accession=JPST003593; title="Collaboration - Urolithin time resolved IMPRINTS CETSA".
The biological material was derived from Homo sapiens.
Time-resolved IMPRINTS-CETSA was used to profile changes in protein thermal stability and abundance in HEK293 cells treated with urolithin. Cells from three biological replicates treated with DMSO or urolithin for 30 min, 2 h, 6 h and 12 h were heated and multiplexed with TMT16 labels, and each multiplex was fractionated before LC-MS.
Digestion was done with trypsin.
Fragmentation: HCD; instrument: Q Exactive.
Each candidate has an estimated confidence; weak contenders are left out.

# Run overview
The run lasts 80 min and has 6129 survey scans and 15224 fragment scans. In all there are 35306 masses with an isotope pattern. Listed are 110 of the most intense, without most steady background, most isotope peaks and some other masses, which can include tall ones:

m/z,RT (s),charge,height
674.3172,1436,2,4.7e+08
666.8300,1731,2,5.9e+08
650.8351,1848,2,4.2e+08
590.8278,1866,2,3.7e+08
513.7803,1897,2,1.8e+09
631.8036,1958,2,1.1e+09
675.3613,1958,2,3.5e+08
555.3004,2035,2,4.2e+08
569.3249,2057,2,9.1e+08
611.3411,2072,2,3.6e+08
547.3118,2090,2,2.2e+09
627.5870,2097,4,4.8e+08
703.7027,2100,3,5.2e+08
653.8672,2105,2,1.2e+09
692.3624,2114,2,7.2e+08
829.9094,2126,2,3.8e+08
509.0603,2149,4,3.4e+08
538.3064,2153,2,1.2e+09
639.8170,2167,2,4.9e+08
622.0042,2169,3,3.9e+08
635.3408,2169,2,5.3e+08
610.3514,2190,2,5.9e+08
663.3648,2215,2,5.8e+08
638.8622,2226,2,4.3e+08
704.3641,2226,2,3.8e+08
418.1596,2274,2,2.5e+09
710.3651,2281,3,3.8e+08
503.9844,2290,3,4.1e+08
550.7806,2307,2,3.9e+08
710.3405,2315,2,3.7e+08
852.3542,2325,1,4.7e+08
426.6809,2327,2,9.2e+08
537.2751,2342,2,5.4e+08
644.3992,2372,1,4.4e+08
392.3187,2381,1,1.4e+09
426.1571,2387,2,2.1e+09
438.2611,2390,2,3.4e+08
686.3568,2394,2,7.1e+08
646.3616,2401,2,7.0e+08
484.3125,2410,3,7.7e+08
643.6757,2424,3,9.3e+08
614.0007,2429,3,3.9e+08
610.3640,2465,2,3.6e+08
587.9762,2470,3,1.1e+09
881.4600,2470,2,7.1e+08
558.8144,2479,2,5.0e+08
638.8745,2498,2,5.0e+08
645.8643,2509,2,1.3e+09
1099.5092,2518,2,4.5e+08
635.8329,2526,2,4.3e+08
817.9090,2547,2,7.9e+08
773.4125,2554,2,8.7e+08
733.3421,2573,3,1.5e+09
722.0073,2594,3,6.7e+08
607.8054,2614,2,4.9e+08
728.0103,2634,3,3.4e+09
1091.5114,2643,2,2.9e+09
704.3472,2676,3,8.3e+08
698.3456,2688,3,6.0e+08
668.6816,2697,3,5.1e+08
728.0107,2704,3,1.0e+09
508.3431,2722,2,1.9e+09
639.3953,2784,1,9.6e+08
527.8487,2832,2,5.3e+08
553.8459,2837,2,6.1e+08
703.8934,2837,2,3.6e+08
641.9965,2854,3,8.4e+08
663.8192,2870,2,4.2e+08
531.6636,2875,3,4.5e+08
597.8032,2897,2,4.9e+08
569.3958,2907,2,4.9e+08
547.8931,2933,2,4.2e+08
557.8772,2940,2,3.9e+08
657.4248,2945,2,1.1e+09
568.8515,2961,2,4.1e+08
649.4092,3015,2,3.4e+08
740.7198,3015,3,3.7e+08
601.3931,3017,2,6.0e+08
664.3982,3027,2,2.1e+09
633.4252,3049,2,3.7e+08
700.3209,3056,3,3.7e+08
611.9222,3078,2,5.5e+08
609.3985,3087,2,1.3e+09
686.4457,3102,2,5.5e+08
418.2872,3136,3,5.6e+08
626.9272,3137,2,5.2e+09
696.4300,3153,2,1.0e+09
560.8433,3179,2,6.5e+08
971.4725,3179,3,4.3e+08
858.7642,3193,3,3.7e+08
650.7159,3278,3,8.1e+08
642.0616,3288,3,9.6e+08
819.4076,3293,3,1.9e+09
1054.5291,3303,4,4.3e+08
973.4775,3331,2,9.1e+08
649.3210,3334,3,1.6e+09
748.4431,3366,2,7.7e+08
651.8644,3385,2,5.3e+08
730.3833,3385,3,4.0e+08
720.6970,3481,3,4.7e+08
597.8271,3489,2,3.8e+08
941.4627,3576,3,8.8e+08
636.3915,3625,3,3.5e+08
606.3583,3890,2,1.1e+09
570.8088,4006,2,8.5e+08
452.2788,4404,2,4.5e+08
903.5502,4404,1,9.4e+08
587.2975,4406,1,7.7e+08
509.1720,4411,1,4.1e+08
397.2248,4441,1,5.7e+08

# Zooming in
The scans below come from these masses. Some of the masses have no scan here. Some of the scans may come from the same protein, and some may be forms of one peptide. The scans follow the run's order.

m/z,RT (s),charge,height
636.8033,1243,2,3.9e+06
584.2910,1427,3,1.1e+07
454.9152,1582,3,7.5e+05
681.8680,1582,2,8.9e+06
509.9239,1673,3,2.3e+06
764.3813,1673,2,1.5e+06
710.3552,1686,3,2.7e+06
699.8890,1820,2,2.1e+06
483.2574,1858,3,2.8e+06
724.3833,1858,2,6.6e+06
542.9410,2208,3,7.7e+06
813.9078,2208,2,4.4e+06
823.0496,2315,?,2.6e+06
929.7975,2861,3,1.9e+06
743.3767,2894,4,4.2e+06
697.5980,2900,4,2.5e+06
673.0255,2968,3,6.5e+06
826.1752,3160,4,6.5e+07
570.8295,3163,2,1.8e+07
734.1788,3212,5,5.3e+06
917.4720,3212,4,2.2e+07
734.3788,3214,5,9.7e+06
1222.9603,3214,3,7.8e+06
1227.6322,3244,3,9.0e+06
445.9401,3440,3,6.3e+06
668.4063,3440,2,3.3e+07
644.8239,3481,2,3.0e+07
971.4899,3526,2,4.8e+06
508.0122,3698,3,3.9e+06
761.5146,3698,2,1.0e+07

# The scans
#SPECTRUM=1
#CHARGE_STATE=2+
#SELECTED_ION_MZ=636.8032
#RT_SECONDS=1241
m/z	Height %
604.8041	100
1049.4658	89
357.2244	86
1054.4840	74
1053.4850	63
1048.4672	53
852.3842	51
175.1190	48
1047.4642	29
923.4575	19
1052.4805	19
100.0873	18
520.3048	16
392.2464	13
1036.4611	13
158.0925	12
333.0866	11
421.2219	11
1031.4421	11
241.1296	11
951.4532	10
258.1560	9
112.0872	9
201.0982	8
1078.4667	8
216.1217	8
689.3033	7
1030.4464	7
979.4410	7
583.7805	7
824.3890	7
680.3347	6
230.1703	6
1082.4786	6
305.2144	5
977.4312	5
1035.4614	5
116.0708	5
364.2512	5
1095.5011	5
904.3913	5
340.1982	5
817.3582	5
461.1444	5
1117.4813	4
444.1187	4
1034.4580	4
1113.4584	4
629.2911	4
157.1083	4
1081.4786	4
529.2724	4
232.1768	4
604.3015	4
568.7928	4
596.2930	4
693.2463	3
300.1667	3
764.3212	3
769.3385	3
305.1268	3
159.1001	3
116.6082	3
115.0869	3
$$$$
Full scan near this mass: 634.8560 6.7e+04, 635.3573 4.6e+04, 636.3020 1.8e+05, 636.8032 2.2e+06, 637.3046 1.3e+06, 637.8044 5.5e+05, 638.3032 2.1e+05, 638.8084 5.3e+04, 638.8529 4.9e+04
Fragment ions: y1 175.1190 | y3 421.2219 | b1 392.2464 | b2 520.3048 | b3 680.3347 | b5 852.3842 | b6 951.4532 | y1-H2O 157.1083 | y1-NH3 158.0925 | y2-CH4SO 258.1560 | y2-NH3 305.1268 | y3-CH4SO 357.2244 | y5-CH4SO 529.2724 | y6-CH4SO 689.3033 | y7-CH4SO 817.3582 | a1 364.2512 | a5 824.3890 | a6 923.4575 | p-CH4SO²⁺ 604.8041 | R-NH3 immonium 112.0872 | tag ion 305.2144
Peptide call: [+304.2071]-SQC[+57.0215]GDVM[+15.9949]R (0.99)
Protein: Myosin light polypeptide 6 (MYL6, P60660) (or a close relative)

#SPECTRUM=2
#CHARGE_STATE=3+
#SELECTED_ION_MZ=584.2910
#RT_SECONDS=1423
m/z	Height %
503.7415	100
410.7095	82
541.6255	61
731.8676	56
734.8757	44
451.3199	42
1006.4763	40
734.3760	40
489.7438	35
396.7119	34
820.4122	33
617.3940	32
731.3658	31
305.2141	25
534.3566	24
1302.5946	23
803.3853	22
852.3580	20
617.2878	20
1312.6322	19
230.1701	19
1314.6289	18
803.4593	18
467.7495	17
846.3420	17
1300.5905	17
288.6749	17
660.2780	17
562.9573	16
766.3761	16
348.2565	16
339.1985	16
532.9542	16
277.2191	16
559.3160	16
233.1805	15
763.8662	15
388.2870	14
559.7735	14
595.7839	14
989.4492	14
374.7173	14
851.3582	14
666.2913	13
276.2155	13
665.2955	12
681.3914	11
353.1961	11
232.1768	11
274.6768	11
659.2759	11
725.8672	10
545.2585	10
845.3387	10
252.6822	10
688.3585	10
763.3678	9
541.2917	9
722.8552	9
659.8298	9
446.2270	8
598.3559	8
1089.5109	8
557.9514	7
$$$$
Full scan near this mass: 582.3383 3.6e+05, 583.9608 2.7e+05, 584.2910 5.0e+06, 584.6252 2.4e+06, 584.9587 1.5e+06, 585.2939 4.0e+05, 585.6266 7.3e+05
Fragment ions: y1 451.3199 | y2 598.3559 | b2²⁺ 288.6749 | b3²⁺ 353.1961 | b4 820.4122 | b4²⁺ 410.7095 | b5²⁺ 446.2270 | b6 1006.4763 | b6²⁺ 503.7415 | y2-CH4SO 534.3566 | y3-CH4SO 681.3914 | b2-NH3 559.3160 | b3-NH3 688.3585 | b4-NH3 803.3853 | b6-NH3 989.4492 | b7-CH4SO 1089.5109 | p-CH4SO³⁺ 562.9573 | tag ion 305.2141
Peptide call: [+304.2071]-RDEDADM[+15.9949]M[+15.9949]K[+304.2071] (0.99)
Protein: Splicing factor C9orf78 (C9orf78, Q9NZ63)

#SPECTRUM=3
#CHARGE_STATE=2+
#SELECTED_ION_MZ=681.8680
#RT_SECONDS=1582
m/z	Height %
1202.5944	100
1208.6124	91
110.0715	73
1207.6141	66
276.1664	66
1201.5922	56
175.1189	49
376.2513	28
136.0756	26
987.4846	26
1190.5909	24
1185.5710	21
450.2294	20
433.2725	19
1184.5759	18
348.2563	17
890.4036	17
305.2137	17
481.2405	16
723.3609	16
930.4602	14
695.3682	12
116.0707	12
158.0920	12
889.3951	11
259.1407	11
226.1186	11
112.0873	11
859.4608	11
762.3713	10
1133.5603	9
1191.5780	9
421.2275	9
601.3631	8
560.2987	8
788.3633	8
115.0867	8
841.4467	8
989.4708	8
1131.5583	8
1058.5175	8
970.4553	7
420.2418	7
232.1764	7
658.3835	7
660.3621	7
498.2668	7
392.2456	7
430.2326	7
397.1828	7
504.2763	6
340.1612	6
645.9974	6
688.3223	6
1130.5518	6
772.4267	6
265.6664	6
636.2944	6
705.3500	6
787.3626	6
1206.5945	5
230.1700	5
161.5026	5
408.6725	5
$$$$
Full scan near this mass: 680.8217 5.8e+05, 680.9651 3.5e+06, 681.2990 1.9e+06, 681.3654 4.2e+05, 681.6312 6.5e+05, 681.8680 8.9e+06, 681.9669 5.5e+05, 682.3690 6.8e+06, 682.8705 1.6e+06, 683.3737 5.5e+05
Fragment ions: y1 175.1189 | y2 276.1664 | y4 504.2763 | y6 705.3500 | y7 762.3713 | y9 930.4602 | y10 987.4846 | b1 376.2513 | b2 433.2725 | b4 601.3631 | b5 658.3835 | b6 772.4267 | b7 859.4608 | y1-NH3 158.0920 | y2-NH3 259.1407 | y6-NH3 688.3223 | y10-NH3 970.4553 | b7-H2O 841.4467 | a1 348.2563 | internal GPA 226.1186 | internal PAGN 340.1612 | R-NH3 immonium 112.0873 | tag ion 305.2137
Peptide call: [+304.2071]-AGPAGNSVETR (0.99)
Protein: Acylamino-acid-releasing enzyme (APEH, P13798)

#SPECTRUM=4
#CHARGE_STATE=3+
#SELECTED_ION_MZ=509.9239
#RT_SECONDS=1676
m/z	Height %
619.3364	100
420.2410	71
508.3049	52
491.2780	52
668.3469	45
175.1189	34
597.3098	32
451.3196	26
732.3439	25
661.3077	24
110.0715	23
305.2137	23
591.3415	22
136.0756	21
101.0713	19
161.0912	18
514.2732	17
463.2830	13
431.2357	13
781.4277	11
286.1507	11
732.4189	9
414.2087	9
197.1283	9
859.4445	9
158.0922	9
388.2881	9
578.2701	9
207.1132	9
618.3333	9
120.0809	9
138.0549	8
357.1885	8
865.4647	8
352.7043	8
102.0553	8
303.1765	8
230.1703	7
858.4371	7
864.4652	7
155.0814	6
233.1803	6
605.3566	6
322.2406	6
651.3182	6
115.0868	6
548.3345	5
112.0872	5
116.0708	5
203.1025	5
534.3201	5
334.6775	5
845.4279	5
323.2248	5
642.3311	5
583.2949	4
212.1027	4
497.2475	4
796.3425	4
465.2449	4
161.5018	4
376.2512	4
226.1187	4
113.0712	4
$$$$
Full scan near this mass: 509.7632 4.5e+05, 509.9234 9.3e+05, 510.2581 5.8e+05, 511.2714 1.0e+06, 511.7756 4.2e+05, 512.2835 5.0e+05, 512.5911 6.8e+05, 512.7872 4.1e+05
Fragment ions: y1 175.1189 | y2 303.1765 | y3 431.2357 | y4 578.2701 | y6 796.3425 | b1 420.2410 | b2 491.2780 | b3 619.3364 | b4 732.4189 | y1-NH3 158.0922 | y2-NH3 286.1507 | y3-NH3 414.2087 | y4-CH4SO 514.2732 | y5-CH4SO 661.3077 | y6-CH4SO 732.3439 | y7-CH4SO 845.4279 | a2 463.2830 | a3 591.3415 | Q immonium 101.0713 | R-NH3 immonium 112.0872 | tag ion 305.2137
Peptide call: [+304.2071]-DAQIAM[+15.9949]M[+15.9949]QQR (0.99)
Protein: Nuclear mitotic apparatus protein 1 (NUMA1, Q14980)

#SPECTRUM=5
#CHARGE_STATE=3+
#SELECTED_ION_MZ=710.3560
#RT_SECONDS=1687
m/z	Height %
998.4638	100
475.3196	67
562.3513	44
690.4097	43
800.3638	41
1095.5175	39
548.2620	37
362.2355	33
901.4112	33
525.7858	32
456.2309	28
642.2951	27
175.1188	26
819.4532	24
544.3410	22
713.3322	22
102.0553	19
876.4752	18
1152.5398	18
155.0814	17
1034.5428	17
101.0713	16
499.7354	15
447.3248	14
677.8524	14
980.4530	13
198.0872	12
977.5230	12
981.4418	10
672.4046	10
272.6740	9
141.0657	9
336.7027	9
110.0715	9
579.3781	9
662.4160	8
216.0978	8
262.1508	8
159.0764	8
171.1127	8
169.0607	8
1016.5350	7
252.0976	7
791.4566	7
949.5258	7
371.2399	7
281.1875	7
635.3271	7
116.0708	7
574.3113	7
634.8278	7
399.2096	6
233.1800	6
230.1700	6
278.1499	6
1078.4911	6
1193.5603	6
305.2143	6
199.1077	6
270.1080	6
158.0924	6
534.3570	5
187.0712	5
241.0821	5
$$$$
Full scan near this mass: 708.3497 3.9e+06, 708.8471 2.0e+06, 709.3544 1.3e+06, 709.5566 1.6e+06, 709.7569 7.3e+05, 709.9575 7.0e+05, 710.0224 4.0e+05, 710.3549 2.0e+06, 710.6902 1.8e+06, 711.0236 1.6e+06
Fragment ions: y1 175.1188 | y2 262.1508 | y3 399.2096 | y4 456.2309 | y6 642.2951 | y7 713.3322 | y8 800.3638 | y9 901.4112 | y10 998.4638 | y10²⁺ 499.7354 | y11 1095.5175 | y11²⁺ 548.2620 | y12 1152.5398 | b1 362.2355 | b2 475.3196 | b3 562.3513 | b4 690.4097 | b5 819.4532 | b6 876.4752 | b7 977.5230 | b8 1034.5428 | y1-NH3 158.0924 | y10-H2O 980.4530 | y10-NH3 981.4418 | y11-NH3 1078.4911 | b3-H2O 544.3410 | b4-H2O 672.4046 | b8-H2O 1016.5350 | a2 447.3248 | a3 534.3570 | a4 662.4160 | a5 791.4566 | a7 949.5258 | internal GT-H2O 141.0657 | internal GP 155.0814 | internal GT 159.0764 | internal EG-H2O 169.0607 | internal PT-CO 171.1127 | internal EG 187.0712 | internal SQ-H2O 198.0872 | internal PT 199.1077 | internal SQ 216.0978 | Q immonium 101.0713 | E immonium 102.0553 | H immonium 110.0715 | tag ion 305.2143
Peptide call: [+304.2071]-GLSQEGTGPPTSAGEGHSR (0.99)
Protein: E3 ubiquitin-protein ligase RNF213 (RNF213, Q63HN8)

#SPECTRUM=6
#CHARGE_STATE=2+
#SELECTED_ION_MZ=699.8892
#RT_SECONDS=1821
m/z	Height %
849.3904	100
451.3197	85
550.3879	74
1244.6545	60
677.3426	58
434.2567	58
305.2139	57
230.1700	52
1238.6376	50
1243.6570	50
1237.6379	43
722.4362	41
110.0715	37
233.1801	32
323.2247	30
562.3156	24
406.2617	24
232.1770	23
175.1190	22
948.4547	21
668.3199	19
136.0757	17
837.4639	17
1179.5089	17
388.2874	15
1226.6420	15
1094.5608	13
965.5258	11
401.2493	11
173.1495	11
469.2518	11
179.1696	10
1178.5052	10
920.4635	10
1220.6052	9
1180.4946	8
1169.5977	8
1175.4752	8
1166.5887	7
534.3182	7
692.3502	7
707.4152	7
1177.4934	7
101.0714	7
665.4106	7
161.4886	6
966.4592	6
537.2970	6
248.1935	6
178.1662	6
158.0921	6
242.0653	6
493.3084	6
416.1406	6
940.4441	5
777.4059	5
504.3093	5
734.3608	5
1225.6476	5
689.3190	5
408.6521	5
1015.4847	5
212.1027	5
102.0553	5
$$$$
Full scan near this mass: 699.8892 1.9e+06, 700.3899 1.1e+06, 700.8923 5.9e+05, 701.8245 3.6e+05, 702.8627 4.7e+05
Fragment ions: y1 451.3197 | y2 550.3879 | y3 665.4106 | y4 722.4362 | y5 837.4639 | y6 965.5258 | b1 434.2567 | b2 562.3156 | b3 677.3426 | b4 734.3608 | b5 849.3904 | b6 948.4547 | a1 406.2617 | a2 534.3182 | a6 920.4635 | internal QN[+0.9840]GD 416.1406 | Q immonium 101.0714 | E immonium 102.0553 | tag ion 305.2139
Peptide call: [+304.2071]-EQN[+0.9840]GDVK[+304.2071] (0.99)
Protein: 26S proteasome non-ATPase regulatory subunit 12 (PSMD12, O00232)

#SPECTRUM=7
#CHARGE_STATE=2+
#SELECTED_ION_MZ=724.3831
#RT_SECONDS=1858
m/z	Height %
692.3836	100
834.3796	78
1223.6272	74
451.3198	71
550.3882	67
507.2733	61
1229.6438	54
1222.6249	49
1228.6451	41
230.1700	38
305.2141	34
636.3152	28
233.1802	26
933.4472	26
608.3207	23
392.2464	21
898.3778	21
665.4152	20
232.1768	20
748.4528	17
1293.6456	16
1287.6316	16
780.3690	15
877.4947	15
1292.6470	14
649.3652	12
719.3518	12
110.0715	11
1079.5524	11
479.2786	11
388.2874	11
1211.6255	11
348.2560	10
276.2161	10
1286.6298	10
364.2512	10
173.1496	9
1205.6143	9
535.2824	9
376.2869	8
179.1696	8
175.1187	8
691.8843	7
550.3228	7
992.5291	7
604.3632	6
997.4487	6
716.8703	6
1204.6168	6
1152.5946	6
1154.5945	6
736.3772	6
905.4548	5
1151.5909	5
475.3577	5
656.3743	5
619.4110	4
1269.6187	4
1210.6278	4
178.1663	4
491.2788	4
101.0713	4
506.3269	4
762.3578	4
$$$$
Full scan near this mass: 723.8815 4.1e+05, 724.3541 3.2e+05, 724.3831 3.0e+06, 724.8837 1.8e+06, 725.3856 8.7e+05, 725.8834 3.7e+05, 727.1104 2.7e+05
Fragment ions: y1 451.3198 | y2 550.3882 | y3 665.4152 | b1 392.2464 | b2 507.2733 | b3 636.3152 | b5 898.3778 | b6 997.4487 | y4-CH4SO 748.4528 | y5-CH4SO 877.4947 | b4-CH4SO 719.3518 | b5-CH4SO 834.3796 | b6-CH4SO 933.4472 | a1 364.2512 | a2 479.2786 | a3 608.3207 | p-CH4SO²⁺ 692.3836 | tag ion 305.2141
Peptide call: [+304.2071]-SDEM[+15.9949]N[+0.9840]VK[+304.2071] (0.99)
Protein: Myosin light polypeptide 6 (MYL6, P60660)

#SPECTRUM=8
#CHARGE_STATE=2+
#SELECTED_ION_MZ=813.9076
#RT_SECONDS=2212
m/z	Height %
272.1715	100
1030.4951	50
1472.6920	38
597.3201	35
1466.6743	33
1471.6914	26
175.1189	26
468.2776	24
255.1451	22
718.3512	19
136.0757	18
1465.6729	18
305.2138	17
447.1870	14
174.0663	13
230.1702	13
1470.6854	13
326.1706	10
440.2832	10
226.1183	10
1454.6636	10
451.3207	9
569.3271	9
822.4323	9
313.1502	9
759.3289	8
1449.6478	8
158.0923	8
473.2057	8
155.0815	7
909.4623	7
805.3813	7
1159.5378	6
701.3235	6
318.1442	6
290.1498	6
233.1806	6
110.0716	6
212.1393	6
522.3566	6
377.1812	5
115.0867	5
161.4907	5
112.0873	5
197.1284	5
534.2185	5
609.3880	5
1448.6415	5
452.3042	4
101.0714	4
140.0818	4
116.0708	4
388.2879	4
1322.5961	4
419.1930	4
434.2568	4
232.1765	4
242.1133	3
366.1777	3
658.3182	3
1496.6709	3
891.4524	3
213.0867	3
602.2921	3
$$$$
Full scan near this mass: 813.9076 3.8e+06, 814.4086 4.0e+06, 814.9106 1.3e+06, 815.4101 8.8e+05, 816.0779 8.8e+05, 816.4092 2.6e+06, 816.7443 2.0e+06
Fragment ions: y1 175.1189 | y2 272.1715 | y6 718.3512 | y7 805.3813 | y9 1030.4951 | y10 1159.5378 | b1 468.2776 | b2 597.3201 | b4 822.4323 | b5 909.4623 | y1-NH3 158.0923 | y2-NH3 255.1451 | y6-NH3 701.3235 | b5-H2O 891.4524 | a1 440.2832 | a2 569.3271 | internal PG 155.0815 | internal PQ 226.1183 | internal SPG 242.1133 | internal PQS 313.1502 | internal PGY 318.1442 | internal PGYE 447.1870 | Q immonium 101.0714 | R-NH3 immonium 112.0873 | Y immonium 136.0757 | tag ion 305.2138
Peptide call: [+304.2071]-YEPQSPGYEPR (0.99)
Protein: Zinc finger protein 768 (ZNF768, Q9H5H4)

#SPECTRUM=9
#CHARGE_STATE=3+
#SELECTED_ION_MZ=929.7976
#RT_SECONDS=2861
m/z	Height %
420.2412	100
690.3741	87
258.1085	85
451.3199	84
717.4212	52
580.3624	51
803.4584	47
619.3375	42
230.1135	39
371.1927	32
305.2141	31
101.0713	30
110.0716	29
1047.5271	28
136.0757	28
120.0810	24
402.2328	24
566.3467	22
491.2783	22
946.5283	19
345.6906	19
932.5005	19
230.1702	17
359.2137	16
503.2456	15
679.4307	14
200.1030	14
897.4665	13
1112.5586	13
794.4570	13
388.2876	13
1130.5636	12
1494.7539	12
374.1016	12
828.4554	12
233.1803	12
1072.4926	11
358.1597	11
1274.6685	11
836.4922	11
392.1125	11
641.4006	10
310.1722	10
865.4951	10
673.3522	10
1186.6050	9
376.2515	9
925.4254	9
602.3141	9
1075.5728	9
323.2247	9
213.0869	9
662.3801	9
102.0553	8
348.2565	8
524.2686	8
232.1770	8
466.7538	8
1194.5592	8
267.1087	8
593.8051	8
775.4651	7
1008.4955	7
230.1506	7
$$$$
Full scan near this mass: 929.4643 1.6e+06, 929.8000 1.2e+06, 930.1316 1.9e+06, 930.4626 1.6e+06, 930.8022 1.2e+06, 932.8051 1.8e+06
Fragment ions: y1 451.3199 | y2 580.3624 | y3 717.4212 | y3²⁺ 359.2137 | y5 946.5283 | y6 1075.5728 | y7²⁺ 602.3141 | y8 1274.6685 | y10 1494.7539 | b1 420.2412 | b2 491.2783 | b3 619.3375 | b4 690.3741 | b5 803.4584 | b6 932.5005 | b7 1047.5271 | b8 1194.5592 | y4-NH3 828.4554 | y7-NH3 1186.6050 | y7-NH3²⁺ 593.8051 | b4-NH3 673.3522 | b8-CH4SO 1130.5636 | a4 662.3801 | a5 775.4651 | internal AQ 200.1030 | internal TQ 230.1135 | internal QE 258.1085 | internal HE 267.1087 | internal IED 358.1597 | internal EDM[+15.9949]-H2O 374.1016 | internal EDM[+15.9949] 392.1125 | Q immonium 101.0713 | E immonium 102.0553 | H immonium 110.0716 | Y immonium 136.0757 | tag ion 305.2141
Peptide call: [+304.2071]-N[+0.9840]AQAIEDM[+15.9949]VGYAQETQHEK[+304.2071] (0.99)
Protein: 26S proteasome non-ATPase regulatory subunit 1 (PSMD1, Q99460)

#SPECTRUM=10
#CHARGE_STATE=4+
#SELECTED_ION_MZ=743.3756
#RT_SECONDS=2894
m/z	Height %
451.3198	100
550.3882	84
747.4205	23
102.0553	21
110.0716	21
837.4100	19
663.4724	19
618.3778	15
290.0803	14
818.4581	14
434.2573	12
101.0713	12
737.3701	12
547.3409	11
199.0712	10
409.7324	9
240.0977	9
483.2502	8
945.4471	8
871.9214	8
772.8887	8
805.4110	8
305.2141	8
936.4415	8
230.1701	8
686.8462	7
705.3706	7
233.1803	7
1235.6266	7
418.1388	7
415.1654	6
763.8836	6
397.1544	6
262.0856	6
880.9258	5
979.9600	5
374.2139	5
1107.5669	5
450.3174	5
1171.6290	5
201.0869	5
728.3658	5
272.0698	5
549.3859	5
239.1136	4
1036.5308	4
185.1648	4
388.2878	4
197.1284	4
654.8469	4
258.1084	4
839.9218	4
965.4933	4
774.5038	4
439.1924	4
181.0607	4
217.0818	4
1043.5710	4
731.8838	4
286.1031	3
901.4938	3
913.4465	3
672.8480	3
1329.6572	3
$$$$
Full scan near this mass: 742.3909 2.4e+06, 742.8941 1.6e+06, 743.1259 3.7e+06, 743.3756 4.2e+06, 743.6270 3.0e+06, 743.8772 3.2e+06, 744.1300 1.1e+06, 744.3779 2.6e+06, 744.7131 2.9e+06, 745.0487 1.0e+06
Fragment ions: y1 451.3198 | y2 550.3882 | y3 663.4724 | b1 434.2573 | b2 547.3409 | b3 618.3778 | b4 747.4205 | b5 818.4581 | b6 965.4933 | b7 1036.5308 | b8 1107.5669 | b9 1235.6266 | b10²⁺ 686.8462 | b11²⁺ 737.3701 | b12²⁺ 772.8887 | b13²⁺ 837.4100 | b14²⁺ 880.9258 | b15²⁺ 945.4471 | y4-NH3 774.5038 | b6-CH4SO 901.4938 | b8-CH4SO 1043.5710 | b9-CH4SO 1171.6290 | b11-H2O²⁺ 728.3658 | b12-H2O²⁺ 763.8836 | b14-H2O²⁺ 871.9214 | b15-H2O²⁺ 936.4415 | internal ES-H2O 199.0712 | internal AE 201.0869 | internal ES 217.0818 | internal HT 239.1136 | internal EQ-H2O 240.0977 | internal EQ 258.1084 | internal EC[+57.0215]-CO 262.0856 | internal EC[+57.0215]-H2O 272.0698 | internal EC[+57.0215] 290.0803 | internal C[+57.0215]EQ 418.1388 | internal HTAE 439.1924 | Q immonium 101.0713 | E immonium 102.0553 | H immonium 110.0716 | tag ion 305.2141
Peptide call: [+304.2071]-ELAEAM[+15.9949]AAQHTAESEC[+57.0215]EQLVK[+304.2071] via the M+1 peak (0.99)
Protein: Nuclear mitotic apparatus protein 1 (NUMA1, Q14980)

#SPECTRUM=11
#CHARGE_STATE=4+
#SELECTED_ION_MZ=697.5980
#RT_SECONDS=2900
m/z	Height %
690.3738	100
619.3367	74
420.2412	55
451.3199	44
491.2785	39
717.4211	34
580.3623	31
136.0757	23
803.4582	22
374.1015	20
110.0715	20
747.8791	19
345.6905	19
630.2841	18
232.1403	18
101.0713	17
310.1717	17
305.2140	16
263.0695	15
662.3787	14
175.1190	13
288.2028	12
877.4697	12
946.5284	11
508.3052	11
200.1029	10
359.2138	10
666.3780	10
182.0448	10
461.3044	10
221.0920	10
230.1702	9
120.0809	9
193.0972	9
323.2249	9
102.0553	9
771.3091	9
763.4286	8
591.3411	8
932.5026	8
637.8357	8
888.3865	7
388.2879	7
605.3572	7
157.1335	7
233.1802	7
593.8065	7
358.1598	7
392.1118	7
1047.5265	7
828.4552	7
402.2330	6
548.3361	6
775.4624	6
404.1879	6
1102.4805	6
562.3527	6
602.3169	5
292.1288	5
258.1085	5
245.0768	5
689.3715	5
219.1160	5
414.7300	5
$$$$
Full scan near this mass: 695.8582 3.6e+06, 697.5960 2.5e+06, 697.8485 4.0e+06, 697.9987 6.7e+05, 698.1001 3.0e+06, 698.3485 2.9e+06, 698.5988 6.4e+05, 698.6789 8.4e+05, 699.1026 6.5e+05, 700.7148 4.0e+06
Same neutral mass as scan 9, at another charge. Shared peaks include that scan's b6, b7, y1, y2, y3, y3²⁺, y5 and y7²⁺.
Fragment ions: y1 451.3199 | y2 580.3623 | y3 717.4211 | y3²⁺ 359.2138 | y5 946.5284 | y7²⁺ 602.3169 | y8²⁺ 637.8357 | y10²⁺ 747.8791 | b1 420.2412 | b2 491.2785 | b3 619.3367 | b4 690.3738 | b5 803.4582 | b6 932.5026 | b7 1047.5265 | y2-H2O 562.3527 | y4-NH3 828.4552 | y4-NH3²⁺ 414.7300 | y7-NH3²⁺ 593.8065 | a3 591.3411 | a4 662.3787 | a5 775.4624 | internal GY-CO 193.0972 | internal AQ 200.1029 | internal GY 221.0920 | internal ED 245.0768 | internal QE 258.1085 | internal DM[+15.9949] 263.0695 | internal GYA 292.1288 | internal IED 358.1598 | internal EDM[+15.9949]-H2O 374.1015 | internal EDM[+15.9949] 392.1118 | Q immonium 101.0713 | E immonium 102.0553 | H immonium 110.0715 | Y immonium 136.0757 | tag ion 305.2140
Peptide call: [+304.2071]-N[+0.9840]AQAIEDM[+15.9949]VGYAQETQHEK[+304.2071] (0.99)
Protein: 26S proteasome non-ATPase regulatory subunit 1 (PSMD1, Q99460)

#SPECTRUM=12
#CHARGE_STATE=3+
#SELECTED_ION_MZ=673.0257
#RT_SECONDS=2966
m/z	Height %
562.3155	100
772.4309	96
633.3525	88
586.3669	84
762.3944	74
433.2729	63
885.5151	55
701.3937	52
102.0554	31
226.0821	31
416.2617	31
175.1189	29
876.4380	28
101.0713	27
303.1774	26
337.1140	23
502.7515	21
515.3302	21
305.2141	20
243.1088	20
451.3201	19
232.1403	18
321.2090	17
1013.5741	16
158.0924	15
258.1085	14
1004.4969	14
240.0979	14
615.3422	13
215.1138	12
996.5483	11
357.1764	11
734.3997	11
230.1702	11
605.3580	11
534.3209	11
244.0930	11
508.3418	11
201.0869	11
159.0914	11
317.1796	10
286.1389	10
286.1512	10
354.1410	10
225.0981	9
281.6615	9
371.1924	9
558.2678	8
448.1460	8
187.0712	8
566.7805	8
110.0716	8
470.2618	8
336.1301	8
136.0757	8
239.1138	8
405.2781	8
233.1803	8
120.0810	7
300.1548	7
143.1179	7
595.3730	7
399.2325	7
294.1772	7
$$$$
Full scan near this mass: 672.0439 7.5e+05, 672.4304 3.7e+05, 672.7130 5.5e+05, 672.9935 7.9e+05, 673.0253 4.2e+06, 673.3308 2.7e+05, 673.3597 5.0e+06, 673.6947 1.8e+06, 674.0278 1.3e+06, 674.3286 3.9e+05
Fragment ions: y1 175.1189 | y2 232.1403 | y3 303.1774 | y4 416.2617 | y5 515.3302 | y6 586.3669 | y7 701.3937 | y8 772.4309 | y9 885.5151 | y10 1013.5741 | b1 433.2729 | b2 562.3155 | b3 633.3525 | b4 762.3944 | b5 876.4380 | b6 1004.4969 | y1-NH3 158.0924 | y2-NH3 215.1138 | y3-NH3 286.1512 | y4-NH3 399.2325 | y10-NH3 996.5483 | b3-H2O 615.3422 | a1 405.2781 | a2 534.3209 | a3 605.3580 | a4 734.3997 | internal AD 187.0712 | internal EA 201.0869 | internal EN-H2O 226.0821 | internal NQ 243.1088 | internal EN 244.0930 | internal ADA 258.1085 | internal DAV 286.1389 | internal LAD 300.1548 | internal ADAV 357.1764 | internal LADA 371.1924 | Q immonium 101.0713 | E immonium 102.0554 | tag ion 305.2141
Peptide call: [+304.2071]-QEAENQQLADAVLAGR (0.99)
Protein: Polyamine-modulated factor 1 (PMF1, Q6P1K2)

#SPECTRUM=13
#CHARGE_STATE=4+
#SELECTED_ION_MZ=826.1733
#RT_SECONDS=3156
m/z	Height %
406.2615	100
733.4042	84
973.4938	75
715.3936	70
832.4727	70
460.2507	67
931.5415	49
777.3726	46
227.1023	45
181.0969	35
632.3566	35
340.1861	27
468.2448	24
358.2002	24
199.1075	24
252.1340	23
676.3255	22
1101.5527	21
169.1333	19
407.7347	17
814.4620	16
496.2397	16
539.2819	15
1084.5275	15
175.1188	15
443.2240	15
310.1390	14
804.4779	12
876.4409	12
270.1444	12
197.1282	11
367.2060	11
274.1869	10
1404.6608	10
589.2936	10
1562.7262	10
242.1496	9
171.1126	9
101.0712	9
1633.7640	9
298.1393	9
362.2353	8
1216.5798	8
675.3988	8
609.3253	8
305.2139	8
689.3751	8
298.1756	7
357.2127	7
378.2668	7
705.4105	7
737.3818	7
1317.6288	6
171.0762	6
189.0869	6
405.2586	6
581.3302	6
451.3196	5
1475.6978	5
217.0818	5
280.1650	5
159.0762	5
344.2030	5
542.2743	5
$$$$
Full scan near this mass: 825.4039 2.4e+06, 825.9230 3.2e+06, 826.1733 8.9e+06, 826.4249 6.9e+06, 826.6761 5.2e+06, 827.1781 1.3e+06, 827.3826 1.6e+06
Fragment ions: y1 175.1188 | y4 460.2507 | y5 589.2936 | y6 676.3255 | y7 777.3726 | y8 876.4409 | y9 973.4938 | y10 1101.5527 | y11 1216.5798 | y12 1317.6288 | y13 1404.6608 | y14 1475.6978 | y15 1562.7262 | y16 1633.7640 | b1 406.2615 | b3 632.3566 | b4 733.4042 | b5 832.4727 | b6 931.5415 | y4-NH3 443.2240 | y10-NH3 1084.5275 | y10-H2O²⁺ 542.2743 | b4-H2O 715.3936 | b5-H2O 814.4620 | a1 378.2668 | a4 705.4105 | a5 804.4779 | internal AS 159.0762 | internal VP-CO 169.1333 | internal ST-H2O 171.0762 | internal PT-CO 171.1126 | internal PT-H2O 181.0969 | internal ST 189.0869 | internal VP 197.1282 | internal PT 199.1075 | internal TD 217.0818 | internal PE 227.1023 | internal LQ 242.1496 | internal PTA-H2O 252.1340 | internal PTA 270.1444 | internal VPT-H2O 280.1650 | internal APE 298.1393 | internal VPT 298.1756 | internal PEL 340.1861 | internal PELQ 468.2448 | internal PTAPE 496.2397 | internal PELQA 539.2819 | internal PTAPEL 609.3253 | Q immonium 101.0712 | tag ion 305.2139
Peptide call: [+304.2071]-TPETVVPTAPELQASASTDQPVTSEPTSR via the M+1 peak (0.98)
Protein: Mediator of DNA damage checkpoint protein 1 (MDC1, Q14676)

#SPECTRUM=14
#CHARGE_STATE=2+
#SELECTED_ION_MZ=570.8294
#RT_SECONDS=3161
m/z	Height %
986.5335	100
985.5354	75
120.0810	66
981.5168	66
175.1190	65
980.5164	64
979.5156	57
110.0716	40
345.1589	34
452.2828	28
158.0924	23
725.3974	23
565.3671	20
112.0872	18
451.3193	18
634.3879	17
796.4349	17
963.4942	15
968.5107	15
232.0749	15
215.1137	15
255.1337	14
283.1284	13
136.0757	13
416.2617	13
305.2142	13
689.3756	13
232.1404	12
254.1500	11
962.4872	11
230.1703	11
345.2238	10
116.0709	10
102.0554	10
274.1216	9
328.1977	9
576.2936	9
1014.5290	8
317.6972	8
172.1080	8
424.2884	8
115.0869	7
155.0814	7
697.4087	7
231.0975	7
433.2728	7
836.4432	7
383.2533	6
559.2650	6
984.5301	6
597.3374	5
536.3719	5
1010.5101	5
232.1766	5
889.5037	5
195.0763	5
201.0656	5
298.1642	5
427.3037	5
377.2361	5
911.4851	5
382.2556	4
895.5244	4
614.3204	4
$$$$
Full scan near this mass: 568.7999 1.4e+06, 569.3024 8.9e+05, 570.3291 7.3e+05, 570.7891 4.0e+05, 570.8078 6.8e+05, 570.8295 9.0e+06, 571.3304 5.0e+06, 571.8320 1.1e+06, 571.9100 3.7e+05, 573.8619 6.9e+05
Fragment ions: y1 175.1190 | y2 232.1404 | y3 345.2238 | y4 416.2617 | y5 576.2936 | y6 689.3756 | b1 452.2828 | b2 565.3671 | b3 725.3974 | b4 796.4349 | y1-NH3 158.0924 | y2-NH3 215.1137 | y3-NH3 328.1977 | y5-NH3 559.2650 | a1 424.2884 | a3 697.4087 | internal LC[+57.0215]A 345.1589 | R-NH3 immonium 112.0872 | F immonium 120.0810 | tag ion 305.2142
Peptide call: [+304.2071]-FLC[+57.0215]ALGR (0.99)
Protein: Mediator of DNA damage checkpoint protein 1 (MDC1, Q14676)

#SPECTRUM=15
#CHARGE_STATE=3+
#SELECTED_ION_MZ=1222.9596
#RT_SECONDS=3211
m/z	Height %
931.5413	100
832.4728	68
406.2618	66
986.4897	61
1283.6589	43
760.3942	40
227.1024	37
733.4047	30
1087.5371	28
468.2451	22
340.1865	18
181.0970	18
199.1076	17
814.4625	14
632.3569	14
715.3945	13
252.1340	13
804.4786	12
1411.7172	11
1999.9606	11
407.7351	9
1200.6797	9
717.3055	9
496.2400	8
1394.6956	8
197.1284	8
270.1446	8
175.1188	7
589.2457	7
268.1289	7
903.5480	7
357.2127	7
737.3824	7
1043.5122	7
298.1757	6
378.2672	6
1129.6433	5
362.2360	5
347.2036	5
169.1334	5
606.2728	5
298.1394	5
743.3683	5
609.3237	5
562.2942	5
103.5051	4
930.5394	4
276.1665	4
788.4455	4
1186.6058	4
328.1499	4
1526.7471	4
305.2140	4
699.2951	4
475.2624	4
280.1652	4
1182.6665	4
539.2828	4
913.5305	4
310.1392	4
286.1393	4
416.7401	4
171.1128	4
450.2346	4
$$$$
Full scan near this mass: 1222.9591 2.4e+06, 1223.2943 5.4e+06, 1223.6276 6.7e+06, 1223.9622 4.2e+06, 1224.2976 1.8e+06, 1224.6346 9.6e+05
Fragment ions: y1 175.1188 | y2 276.1665 | y3 347.2036 | y4 475.2624 | y5 562.2942 | y7 760.3942 | y9 986.4897 | y10 1087.5371 | y11 1186.6058 | y12 1283.6589 | y13 1411.7172 | y14 1526.7471 | y19 1999.9606 | b1 406.2618 | b3 632.3569 | b4 733.4047 | b5 832.4728 | b6 931.5413 | b8 1129.6433 | b9 1200.6797 | y7-NH3 743.3683 | y13-NH3 1394.6956 | b4-H2O 715.3945 | b5-H2O 814.4625 | b6-H2O 913.5305 | b9-H2O 1182.6665 | a1 378.2672 | a5 804.4786 | a6 903.5480 | internal VP-CO 169.1334 | internal PT-CO 171.1128 | internal PT-H2O 181.0970 | internal VP 197.1284 | internal PT 199.1076 | internal PE 227.1024 | internal PTA-H2O 252.1340 | internal PST-H2O 268.1289 | internal PTA 270.1446 | internal VPT-H2O 280.1652 | internal PST 286.1393 | internal APE 298.1394 | internal VPT 298.1757 | internal PET-H2O 310.1392 | internal PET 328.1499 | internal PEL 340.1865 | internal PELQ 468.2451 | internal PTAPE 496.2400 | internal PSTSTD 589.2457 | internal PTAPEL 609.3237 | tag ion 305.2140
Peptide call: [+304.2071]-TPETVVPTAPELQPSTSTDQPVTPEPTSQATR (0.99)
Protein: Mediator of DNA damage checkpoint protein 1 (MDC1, Q14676)

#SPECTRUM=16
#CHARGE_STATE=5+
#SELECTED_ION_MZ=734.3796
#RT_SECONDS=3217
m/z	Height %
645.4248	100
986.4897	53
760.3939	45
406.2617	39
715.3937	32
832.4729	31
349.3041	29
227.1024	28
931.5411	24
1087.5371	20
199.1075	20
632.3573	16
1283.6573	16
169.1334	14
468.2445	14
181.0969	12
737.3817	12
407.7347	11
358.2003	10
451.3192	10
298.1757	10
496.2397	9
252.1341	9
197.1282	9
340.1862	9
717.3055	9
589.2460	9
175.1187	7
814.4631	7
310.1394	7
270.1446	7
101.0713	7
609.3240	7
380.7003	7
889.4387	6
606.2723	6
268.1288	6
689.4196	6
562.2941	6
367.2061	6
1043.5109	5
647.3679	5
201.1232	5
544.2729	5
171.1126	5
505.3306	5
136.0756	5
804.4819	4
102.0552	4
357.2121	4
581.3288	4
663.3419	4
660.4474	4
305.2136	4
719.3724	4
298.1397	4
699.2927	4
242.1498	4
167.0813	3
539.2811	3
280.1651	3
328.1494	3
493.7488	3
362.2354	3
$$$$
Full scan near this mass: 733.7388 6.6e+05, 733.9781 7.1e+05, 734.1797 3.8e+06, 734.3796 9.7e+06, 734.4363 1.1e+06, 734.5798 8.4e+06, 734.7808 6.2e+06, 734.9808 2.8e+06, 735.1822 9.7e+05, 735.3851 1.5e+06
Fragment ions: y1 175.1187 | y5 562.2941 | y6 663.3419 | y7 760.3939 | y7²⁺ 380.7003 | y8 889.4387 | y9 986.4897 | y9²⁺ 493.7488 | y10 1087.5371 | y10²⁺ 544.2729 | y12 1283.6573 | b1 406.2617 | b3 632.3573 | b5 832.4729 | b6 931.5411 | b4-H2O 715.3937 | b5-H2O 814.4631 | a5 804.4819 | internal VP-CO 169.1334 | internal PT-CO 171.1126 | internal PT-H2O 181.0969 | internal VP 197.1282 | internal PT 199.1075 | internal TV 201.1232 | internal PE 227.1024 | internal LQ 242.1498 | internal PTA-H2O 252.1341 | internal PTA 270.1446 | internal VPT-H2O 280.1651 | internal APE 298.1397 | internal VPT 298.1757 | internal PET-H2O 310.1394 | internal PET 328.1494 | internal PEL 340.1862 | internal PELQ 468.2445 | internal PTAPE 496.2397 | internal PSTSTD 589.2460 | internal PTAPEL 609.3240 | Q immonium 101.0713 | E immonium 102.0552 | tag ion 305.2136
Peptide call: [+304.2071]-TPETVVPTAPELQPSTSTDQPVTPEPTSQATR via the M+1 peak (0.90)
Protein: Mediator of DNA damage checkpoint protein 1 (MDC1, Q14676)

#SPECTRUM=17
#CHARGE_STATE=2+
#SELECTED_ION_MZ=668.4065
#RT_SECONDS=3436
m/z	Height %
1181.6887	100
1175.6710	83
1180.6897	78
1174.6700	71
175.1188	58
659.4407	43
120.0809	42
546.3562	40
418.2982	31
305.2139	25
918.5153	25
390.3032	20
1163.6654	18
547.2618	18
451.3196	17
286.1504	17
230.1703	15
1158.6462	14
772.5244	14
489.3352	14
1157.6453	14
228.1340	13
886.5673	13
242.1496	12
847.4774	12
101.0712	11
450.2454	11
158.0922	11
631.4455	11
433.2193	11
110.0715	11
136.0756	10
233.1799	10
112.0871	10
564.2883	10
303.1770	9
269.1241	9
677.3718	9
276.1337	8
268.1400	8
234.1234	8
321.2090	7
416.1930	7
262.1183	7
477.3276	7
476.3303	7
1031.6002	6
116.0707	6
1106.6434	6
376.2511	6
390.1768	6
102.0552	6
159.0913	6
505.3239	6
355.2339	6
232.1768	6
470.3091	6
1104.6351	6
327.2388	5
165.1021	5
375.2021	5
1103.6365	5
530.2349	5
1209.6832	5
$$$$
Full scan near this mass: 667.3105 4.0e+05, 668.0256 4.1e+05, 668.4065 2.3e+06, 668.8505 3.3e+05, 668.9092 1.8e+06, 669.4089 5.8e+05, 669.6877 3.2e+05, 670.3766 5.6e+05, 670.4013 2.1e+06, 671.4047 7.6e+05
Fragment ions: y1 175.1188 | y2 303.1770 | y3 450.2454 | y4 564.2883 | y5 677.3718 | y7 847.4774 | y8 918.5153 | b1 418.2982 | b2 489.3352 | b3 546.3562 | b4 659.4407 | b5 772.5244 | b6 886.5673 | y1-NH3 158.0922 | y2-NH3 286.1504 | y3-NH3 433.2193 | y4-NH3 547.2618 | a1 390.3032 | a4 631.4455 | internal AGI 242.1496 | internal AGII 355.2339 | internal INF 375.2021 | internal NFQ 390.1768 | Q immonium 101.0712 | R-NH3 immonium 112.0871 | F immonium 120.0809 | tag ion 305.2139
Peptide call: [+304.2071]-LAGIINFQR (0.99)
Protein: 26S proteasome non-ATPase regulatory subunit 12 (PSMD12, O00232)

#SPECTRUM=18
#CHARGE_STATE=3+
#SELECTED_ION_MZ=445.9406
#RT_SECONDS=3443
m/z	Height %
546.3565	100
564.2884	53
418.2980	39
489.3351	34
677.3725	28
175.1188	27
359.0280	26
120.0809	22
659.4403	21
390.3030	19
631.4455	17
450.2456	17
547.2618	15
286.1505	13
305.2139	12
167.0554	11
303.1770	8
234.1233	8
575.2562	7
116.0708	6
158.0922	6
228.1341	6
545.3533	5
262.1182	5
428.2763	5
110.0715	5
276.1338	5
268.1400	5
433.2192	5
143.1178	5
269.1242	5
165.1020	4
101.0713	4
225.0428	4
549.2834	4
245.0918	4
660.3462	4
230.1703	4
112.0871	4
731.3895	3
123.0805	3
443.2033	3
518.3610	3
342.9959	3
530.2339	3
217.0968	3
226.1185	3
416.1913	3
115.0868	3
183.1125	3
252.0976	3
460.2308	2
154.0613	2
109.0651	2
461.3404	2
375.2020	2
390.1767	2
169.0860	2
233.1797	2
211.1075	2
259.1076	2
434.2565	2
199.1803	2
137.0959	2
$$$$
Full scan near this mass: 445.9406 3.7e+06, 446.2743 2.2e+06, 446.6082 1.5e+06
Same neutral mass as scan 17, in a different charge state and at about the same time. Shared peaks include scan 17's b2, b3, b4, y1, y2, y3, y4 and y5.
Fragment ions: y1 175.1188 | y2 303.1770 | y3 450.2456 | y4 564.2884 | y5 677.3725 | b1 418.2980 | b2 489.3351 | b3 546.3565 | b4 659.4403 | y1-NH3 158.0922 | y2-NH3 286.1505 | y3-NH3 433.2192 | y4-NH3 547.2618 | y5-NH3 660.3462 | a1 390.3030 | a2 461.3404 | a3 518.3610 | a4 631.4455 | internal IN 228.1341 | internal NF-CO 234.1233 | internal NF 262.1182 | internal FQ 276.1338 | internal INF 375.2020 | internal NFQ 390.1767 | Q immonium 101.0713 | R-NH3 immonium 112.0871 | F immonium 120.0809 | tag ion 305.2139
Peptide call: [+304.2071]-LAGIINFQR (0.99)
Protein: 26S proteasome non-ATPase regulatory subunit 12 (PSMD12, O00232)

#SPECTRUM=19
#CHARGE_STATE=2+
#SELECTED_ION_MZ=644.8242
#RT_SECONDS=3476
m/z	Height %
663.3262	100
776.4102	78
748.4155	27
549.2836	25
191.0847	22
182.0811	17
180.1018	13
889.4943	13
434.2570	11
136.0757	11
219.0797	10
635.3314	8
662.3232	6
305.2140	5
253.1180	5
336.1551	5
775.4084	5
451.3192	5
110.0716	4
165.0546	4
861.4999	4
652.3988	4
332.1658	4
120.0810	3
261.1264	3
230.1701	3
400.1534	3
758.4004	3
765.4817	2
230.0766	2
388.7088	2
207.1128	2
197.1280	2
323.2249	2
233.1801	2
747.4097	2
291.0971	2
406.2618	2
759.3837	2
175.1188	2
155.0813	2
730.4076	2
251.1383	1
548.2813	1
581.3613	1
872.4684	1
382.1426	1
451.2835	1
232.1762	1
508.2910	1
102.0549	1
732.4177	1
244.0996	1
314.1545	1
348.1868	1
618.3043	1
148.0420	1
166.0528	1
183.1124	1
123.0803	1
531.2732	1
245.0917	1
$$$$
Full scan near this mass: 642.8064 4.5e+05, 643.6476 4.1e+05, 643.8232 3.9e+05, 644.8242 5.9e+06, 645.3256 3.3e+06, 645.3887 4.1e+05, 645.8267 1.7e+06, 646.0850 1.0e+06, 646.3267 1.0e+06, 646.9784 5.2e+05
Fragment ions: y1 182.0811 | y2 253.1180 | y3 400.1534 | b1 434.2570 | b2 549.2836 | b3 663.3262 | b4 776.4102 | b5 889.4943 | y3-CH4SO 336.1551 | y3-H2O 382.1426 | b2-H2O 531.2732 | b4-H2O 758.4004 | b4-NH3 759.3837 | b5-NH3 872.4684 | a1 406.2618 | a3 635.3314 | a4 748.4155 | a5 861.4999 | internal M[+15.9949]A-CO 191.0847 | internal M[+15.9949]A 219.0797 | internal DN 230.0766 | internal LM[+15.9949] 261.1264 | internal LM[+15.9949]A 332.1658 | E immonium 102.0549 | Y immonium 136.0757 | tag ion 305.2140
Peptide call: [+304.2071]-EDNLLM[+15.9949]AY (0.99)
Protein: 26S proteasome non-ATPase regulatory subunit 1 (PSMD1, Q99460)

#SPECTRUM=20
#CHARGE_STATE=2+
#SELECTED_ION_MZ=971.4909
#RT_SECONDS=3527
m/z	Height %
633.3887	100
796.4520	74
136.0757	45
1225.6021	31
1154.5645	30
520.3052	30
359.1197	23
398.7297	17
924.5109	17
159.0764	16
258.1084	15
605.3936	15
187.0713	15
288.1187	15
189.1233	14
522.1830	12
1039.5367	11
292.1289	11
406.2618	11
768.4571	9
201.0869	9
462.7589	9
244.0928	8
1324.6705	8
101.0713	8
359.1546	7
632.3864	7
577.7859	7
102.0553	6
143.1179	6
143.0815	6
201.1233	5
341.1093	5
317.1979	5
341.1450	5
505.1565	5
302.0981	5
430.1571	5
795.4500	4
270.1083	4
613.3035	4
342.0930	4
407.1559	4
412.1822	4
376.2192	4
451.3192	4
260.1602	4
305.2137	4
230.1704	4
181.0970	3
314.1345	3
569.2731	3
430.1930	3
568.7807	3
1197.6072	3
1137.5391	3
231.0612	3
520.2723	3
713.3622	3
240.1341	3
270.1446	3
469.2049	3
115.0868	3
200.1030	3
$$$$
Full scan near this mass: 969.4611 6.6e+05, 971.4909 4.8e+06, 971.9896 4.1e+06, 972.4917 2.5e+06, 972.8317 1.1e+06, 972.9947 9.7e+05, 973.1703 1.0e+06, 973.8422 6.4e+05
Fragment ions: y2 189.1233 | y3 260.1602 | b1 406.2618 | b2 520.3052 | b3 633.3887 | b4 796.4520 | b5 924.5109 | b6 1039.5367 | b7 1154.5645 | b8 1225.6021 | b9 1324.6705 | b7-NH3 1137.5391 | a3 605.3936 | a4 768.4571 | a8 1197.6072 | internal AA-CO 115.0868 | internal AA 143.0815 | internal TG 159.0764 | internal DA 187.0713 | internal AAG 200.1030 | internal EA 201.0869 | internal VT 201.1233 | internal DD 231.0612 | internal QD 244.0928 | internal GEA 258.1084 | internal TGE-H2O 270.1083 | internal TGE 288.1187 | internal YQ 292.1289 | internal DDA 302.0981 | internal QDD 359.1197 | internal TGEA 359.1546 | internal YQD 407.1559 | internal QDDA 430.1571 | internal YQDD 522.1830 | Q immonium 101.0713 | E immonium 102.0553 | Y immonium 136.0757 | tag ion 305.2137
Peptide call: [+304.2071]-TNLYQDDAVTGEAAGL (0.99)
Protein: 26S proteasome non-ATPase regulatory subunit 1 (PSMD1, Q99460)

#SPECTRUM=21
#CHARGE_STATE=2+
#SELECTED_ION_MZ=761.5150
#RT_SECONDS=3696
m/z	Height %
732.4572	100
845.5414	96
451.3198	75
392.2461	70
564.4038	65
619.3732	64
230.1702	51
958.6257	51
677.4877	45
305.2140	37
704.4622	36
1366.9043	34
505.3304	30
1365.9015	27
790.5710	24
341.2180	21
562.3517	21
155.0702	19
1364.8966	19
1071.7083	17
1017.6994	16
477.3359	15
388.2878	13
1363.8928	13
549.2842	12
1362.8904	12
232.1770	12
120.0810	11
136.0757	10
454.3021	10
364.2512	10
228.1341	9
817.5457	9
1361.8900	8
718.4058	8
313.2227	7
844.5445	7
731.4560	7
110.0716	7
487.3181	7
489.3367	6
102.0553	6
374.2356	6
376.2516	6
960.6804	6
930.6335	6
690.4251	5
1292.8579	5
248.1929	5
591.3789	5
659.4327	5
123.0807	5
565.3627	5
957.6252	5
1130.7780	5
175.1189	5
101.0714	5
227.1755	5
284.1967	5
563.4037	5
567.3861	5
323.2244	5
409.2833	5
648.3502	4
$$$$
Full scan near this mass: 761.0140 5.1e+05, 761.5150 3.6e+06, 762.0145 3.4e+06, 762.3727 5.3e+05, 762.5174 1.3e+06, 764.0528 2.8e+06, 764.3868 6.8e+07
Fragment ions: y1 451.3198 | y2 564.4038 | y3 677.4877 | y4 790.5710 | y6 960.6804 | y7 1017.6994 | y8 1130.7780 | b1 392.2461 | b2 505.3304 | b3 562.3517 | b4 619.3732 | b5 732.4572 | b6 845.5414 | b7 958.6257 | b8 1071.7083 | b2-H2O 487.3181 | a1 364.2512 | a2 477.3359 | a4 591.3789 | a5 704.4622 | a6 817.5457 | a7 930.6335 | internal II 227.1755 | internal IGG 228.1341 | internal GII 284.1967 | internal IGGI 341.2180 | tag ion 305.2140
Peptide call: [+304.2071]-SIGGIIILK[+304.2071] (0.99)
Protein: 26S proteasome non-ATPase regulatory subunit 1 (PSMD1, Q99460)

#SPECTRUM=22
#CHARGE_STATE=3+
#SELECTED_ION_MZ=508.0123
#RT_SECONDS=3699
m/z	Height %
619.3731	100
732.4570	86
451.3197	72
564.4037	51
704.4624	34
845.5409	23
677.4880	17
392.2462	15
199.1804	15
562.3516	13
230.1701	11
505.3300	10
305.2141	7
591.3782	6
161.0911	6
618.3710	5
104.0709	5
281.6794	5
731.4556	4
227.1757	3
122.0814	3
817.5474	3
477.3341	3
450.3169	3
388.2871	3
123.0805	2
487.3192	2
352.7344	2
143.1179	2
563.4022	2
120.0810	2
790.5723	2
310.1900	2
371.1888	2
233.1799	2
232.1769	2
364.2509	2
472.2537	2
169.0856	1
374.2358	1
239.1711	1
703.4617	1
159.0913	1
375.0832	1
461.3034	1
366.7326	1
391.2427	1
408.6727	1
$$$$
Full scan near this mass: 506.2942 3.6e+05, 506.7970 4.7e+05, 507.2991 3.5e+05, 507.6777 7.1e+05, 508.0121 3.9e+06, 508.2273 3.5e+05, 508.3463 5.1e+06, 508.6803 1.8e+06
Same neutral mass as scan 21, in a different charge state and at about the same time. Recurring here: scan 21's b3, b4, b5, b6, y1, y2, y3 and y4.
Fragment ions: y1 451.3197 | y2 564.4037 | y3 677.4880 | y4 790.5723 | b1 392.2462 | b2 505.3300 | b3 562.3516 | b4 619.3731 | b5 732.4570 | b6 845.5409 | b2-H2O 487.3192 | a1 364.2509 | a2 477.3341 | a4 591.3782 | a5 704.4624 | a6 817.5474 | internal II-CO 199.1804 | internal II 227.1757 | tag ion 305.2141
Peptide call: [+304.2071]-SIGGIIILK[+304.2071] (0.99)
Protein: 26S proteasome non-ATPase regulatory subunit 1 (PSMD1, Q99460)

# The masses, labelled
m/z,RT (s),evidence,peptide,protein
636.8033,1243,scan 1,[+304.2071]-SQC[+57.0215]GDVM[+15.9949]R,MYL6 (or a close relative)
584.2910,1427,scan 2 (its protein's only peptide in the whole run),[+304.2071]-RDEDADM[+15.9949]M[+15.9949]K[+304.2071],C9orf78 (rests on one peptide)
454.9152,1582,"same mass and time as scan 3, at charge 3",[+304.2071]-AGPAGNSVETR,APEH
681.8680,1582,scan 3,[+304.2071]-AGPAGNSVETR,APEH
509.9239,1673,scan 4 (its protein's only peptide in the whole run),[+304.2071]-DAQIAM[+15.9949]M[+15.9949]QQR,NUMA1 (rests on one peptide)
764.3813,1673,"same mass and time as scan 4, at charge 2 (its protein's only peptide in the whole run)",[+304.2071]-DAQIAM[+15.9949]M[+15.9949]QQR,NUMA1 (rests on one peptide)
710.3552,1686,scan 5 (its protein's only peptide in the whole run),[+304.2071]-GLSQEGTGPPTSAGEGHSR,RNF213 (rests on one peptide)
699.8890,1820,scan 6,[+304.2071]-EQN[+0.9840]GDVK[+304.2071],PSMD12
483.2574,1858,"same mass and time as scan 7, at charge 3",[+304.2071]-SDEM[+15.9949]N[+0.9840]VK[+304.2071],MYL6
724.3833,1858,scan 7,[+304.2071]-SDEM[+15.9949]N[+0.9840]VK[+304.2071],MYL6
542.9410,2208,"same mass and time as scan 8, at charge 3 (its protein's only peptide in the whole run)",[+304.2071]-YEPQSPGYEPR,ZNF768 (rests on one peptide)
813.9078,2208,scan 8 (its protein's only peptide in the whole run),[+304.2071]-YEPQSPGYEPR,ZNF768 (rests on one peptide)
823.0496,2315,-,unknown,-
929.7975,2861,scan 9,[+304.2071]-N[+0.9840]AQAIEDM[+15.9949]VGYAQETQHEK[+304.2071],PSMD1
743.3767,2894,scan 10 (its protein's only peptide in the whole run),[+304.2071]-ELAEAM[+15.9949]AAQHTAESEC[+57.0215]EQLVK[+304.2071] via the M+1 peak,NUMA1 (rests on one peptide)
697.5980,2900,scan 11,[+304.2071]-N[+0.9840]AQAIEDM[+15.9949]VGYAQETQHEK[+304.2071],PSMD1
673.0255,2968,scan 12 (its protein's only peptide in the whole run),[+304.2071]-QEAENQQLADAVLAGR,PMF1 (rests on one peptide)
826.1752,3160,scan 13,[+304.2071]-TPETVVPTAPELQASASTDQPVTSEPTSR via the M+1 peak,MDC1
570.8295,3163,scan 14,[+304.2071]-FLC[+57.0215]ALGR,MDC1
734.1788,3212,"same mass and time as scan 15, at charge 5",[+304.2071]-TPETVVPTAPELQPSTSTDQPVTPEPTSQATR,MDC1
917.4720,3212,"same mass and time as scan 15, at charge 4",[+304.2071]-TPETVVPTAPELQPSTSTDQPVTPEPTSQATR,MDC1
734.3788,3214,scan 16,[+304.2071]-TPETVVPTAPELQPSTSTDQPVTPEPTSQATR via the M+1 peak,MDC1
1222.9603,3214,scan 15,[+304.2071]-TPETVVPTAPELQPSTSTDQPVTPEPTSQATR,MDC1
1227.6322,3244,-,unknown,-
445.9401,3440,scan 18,[+304.2071]-LAGIINFQR,PSMD12
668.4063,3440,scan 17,[+304.2071]-LAGIINFQR,PSMD12
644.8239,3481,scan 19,[+304.2071]-EDNLLM[+15.9949]AY,PSMD1
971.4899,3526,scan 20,[+304.2071]-TNLYQDDAVTGEAAGL,PSMD1
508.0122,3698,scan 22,[+304.2071]-SIGGIIILK[+304.2071],PSMD1
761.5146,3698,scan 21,[+304.2071]-SIGGIIILK[+304.2071],PSMD1

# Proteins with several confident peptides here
- Scans 1 and 7: 2 peptides of Myosin light polypeptide 6 (MYL6, P60660). These scans cover residues 30-37 and 57-63 of its 151 residues. 1 of the peptides could also come from a close relative.
- Scans 4 and 10: 2 peptides of Nuclear mitotic apparatus protein 1 (NUMA1, Q14980). These scans cover residues 248-257 and 788-808 of its 2115 residues.
- Scans 6, 17 and 18: 2 peptides of 26S proteasome non-ATPase regulatory subunit 12 (PSMD12, O00232). These scans cover residues 154-160 and 409-417 of its 456 residues.
- Scans 9, 11, 19, 20, 21 and 22: 4 peptides of 26S proteasome non-ATPase regulatory subunit 1 (PSMD1, Q99460). These scans cover residues 239-246, 499-514, 525-543 and 907-915 of its 953 residues.
- Scans 13, 14, 15 and 16: 3 peptides of Mediator of DNA damage checkpoint protein 1 (MDC1, Q14676). These scans cover residues 1444-1475, 1485-1513 and 1937-1943 of its 2089 residues.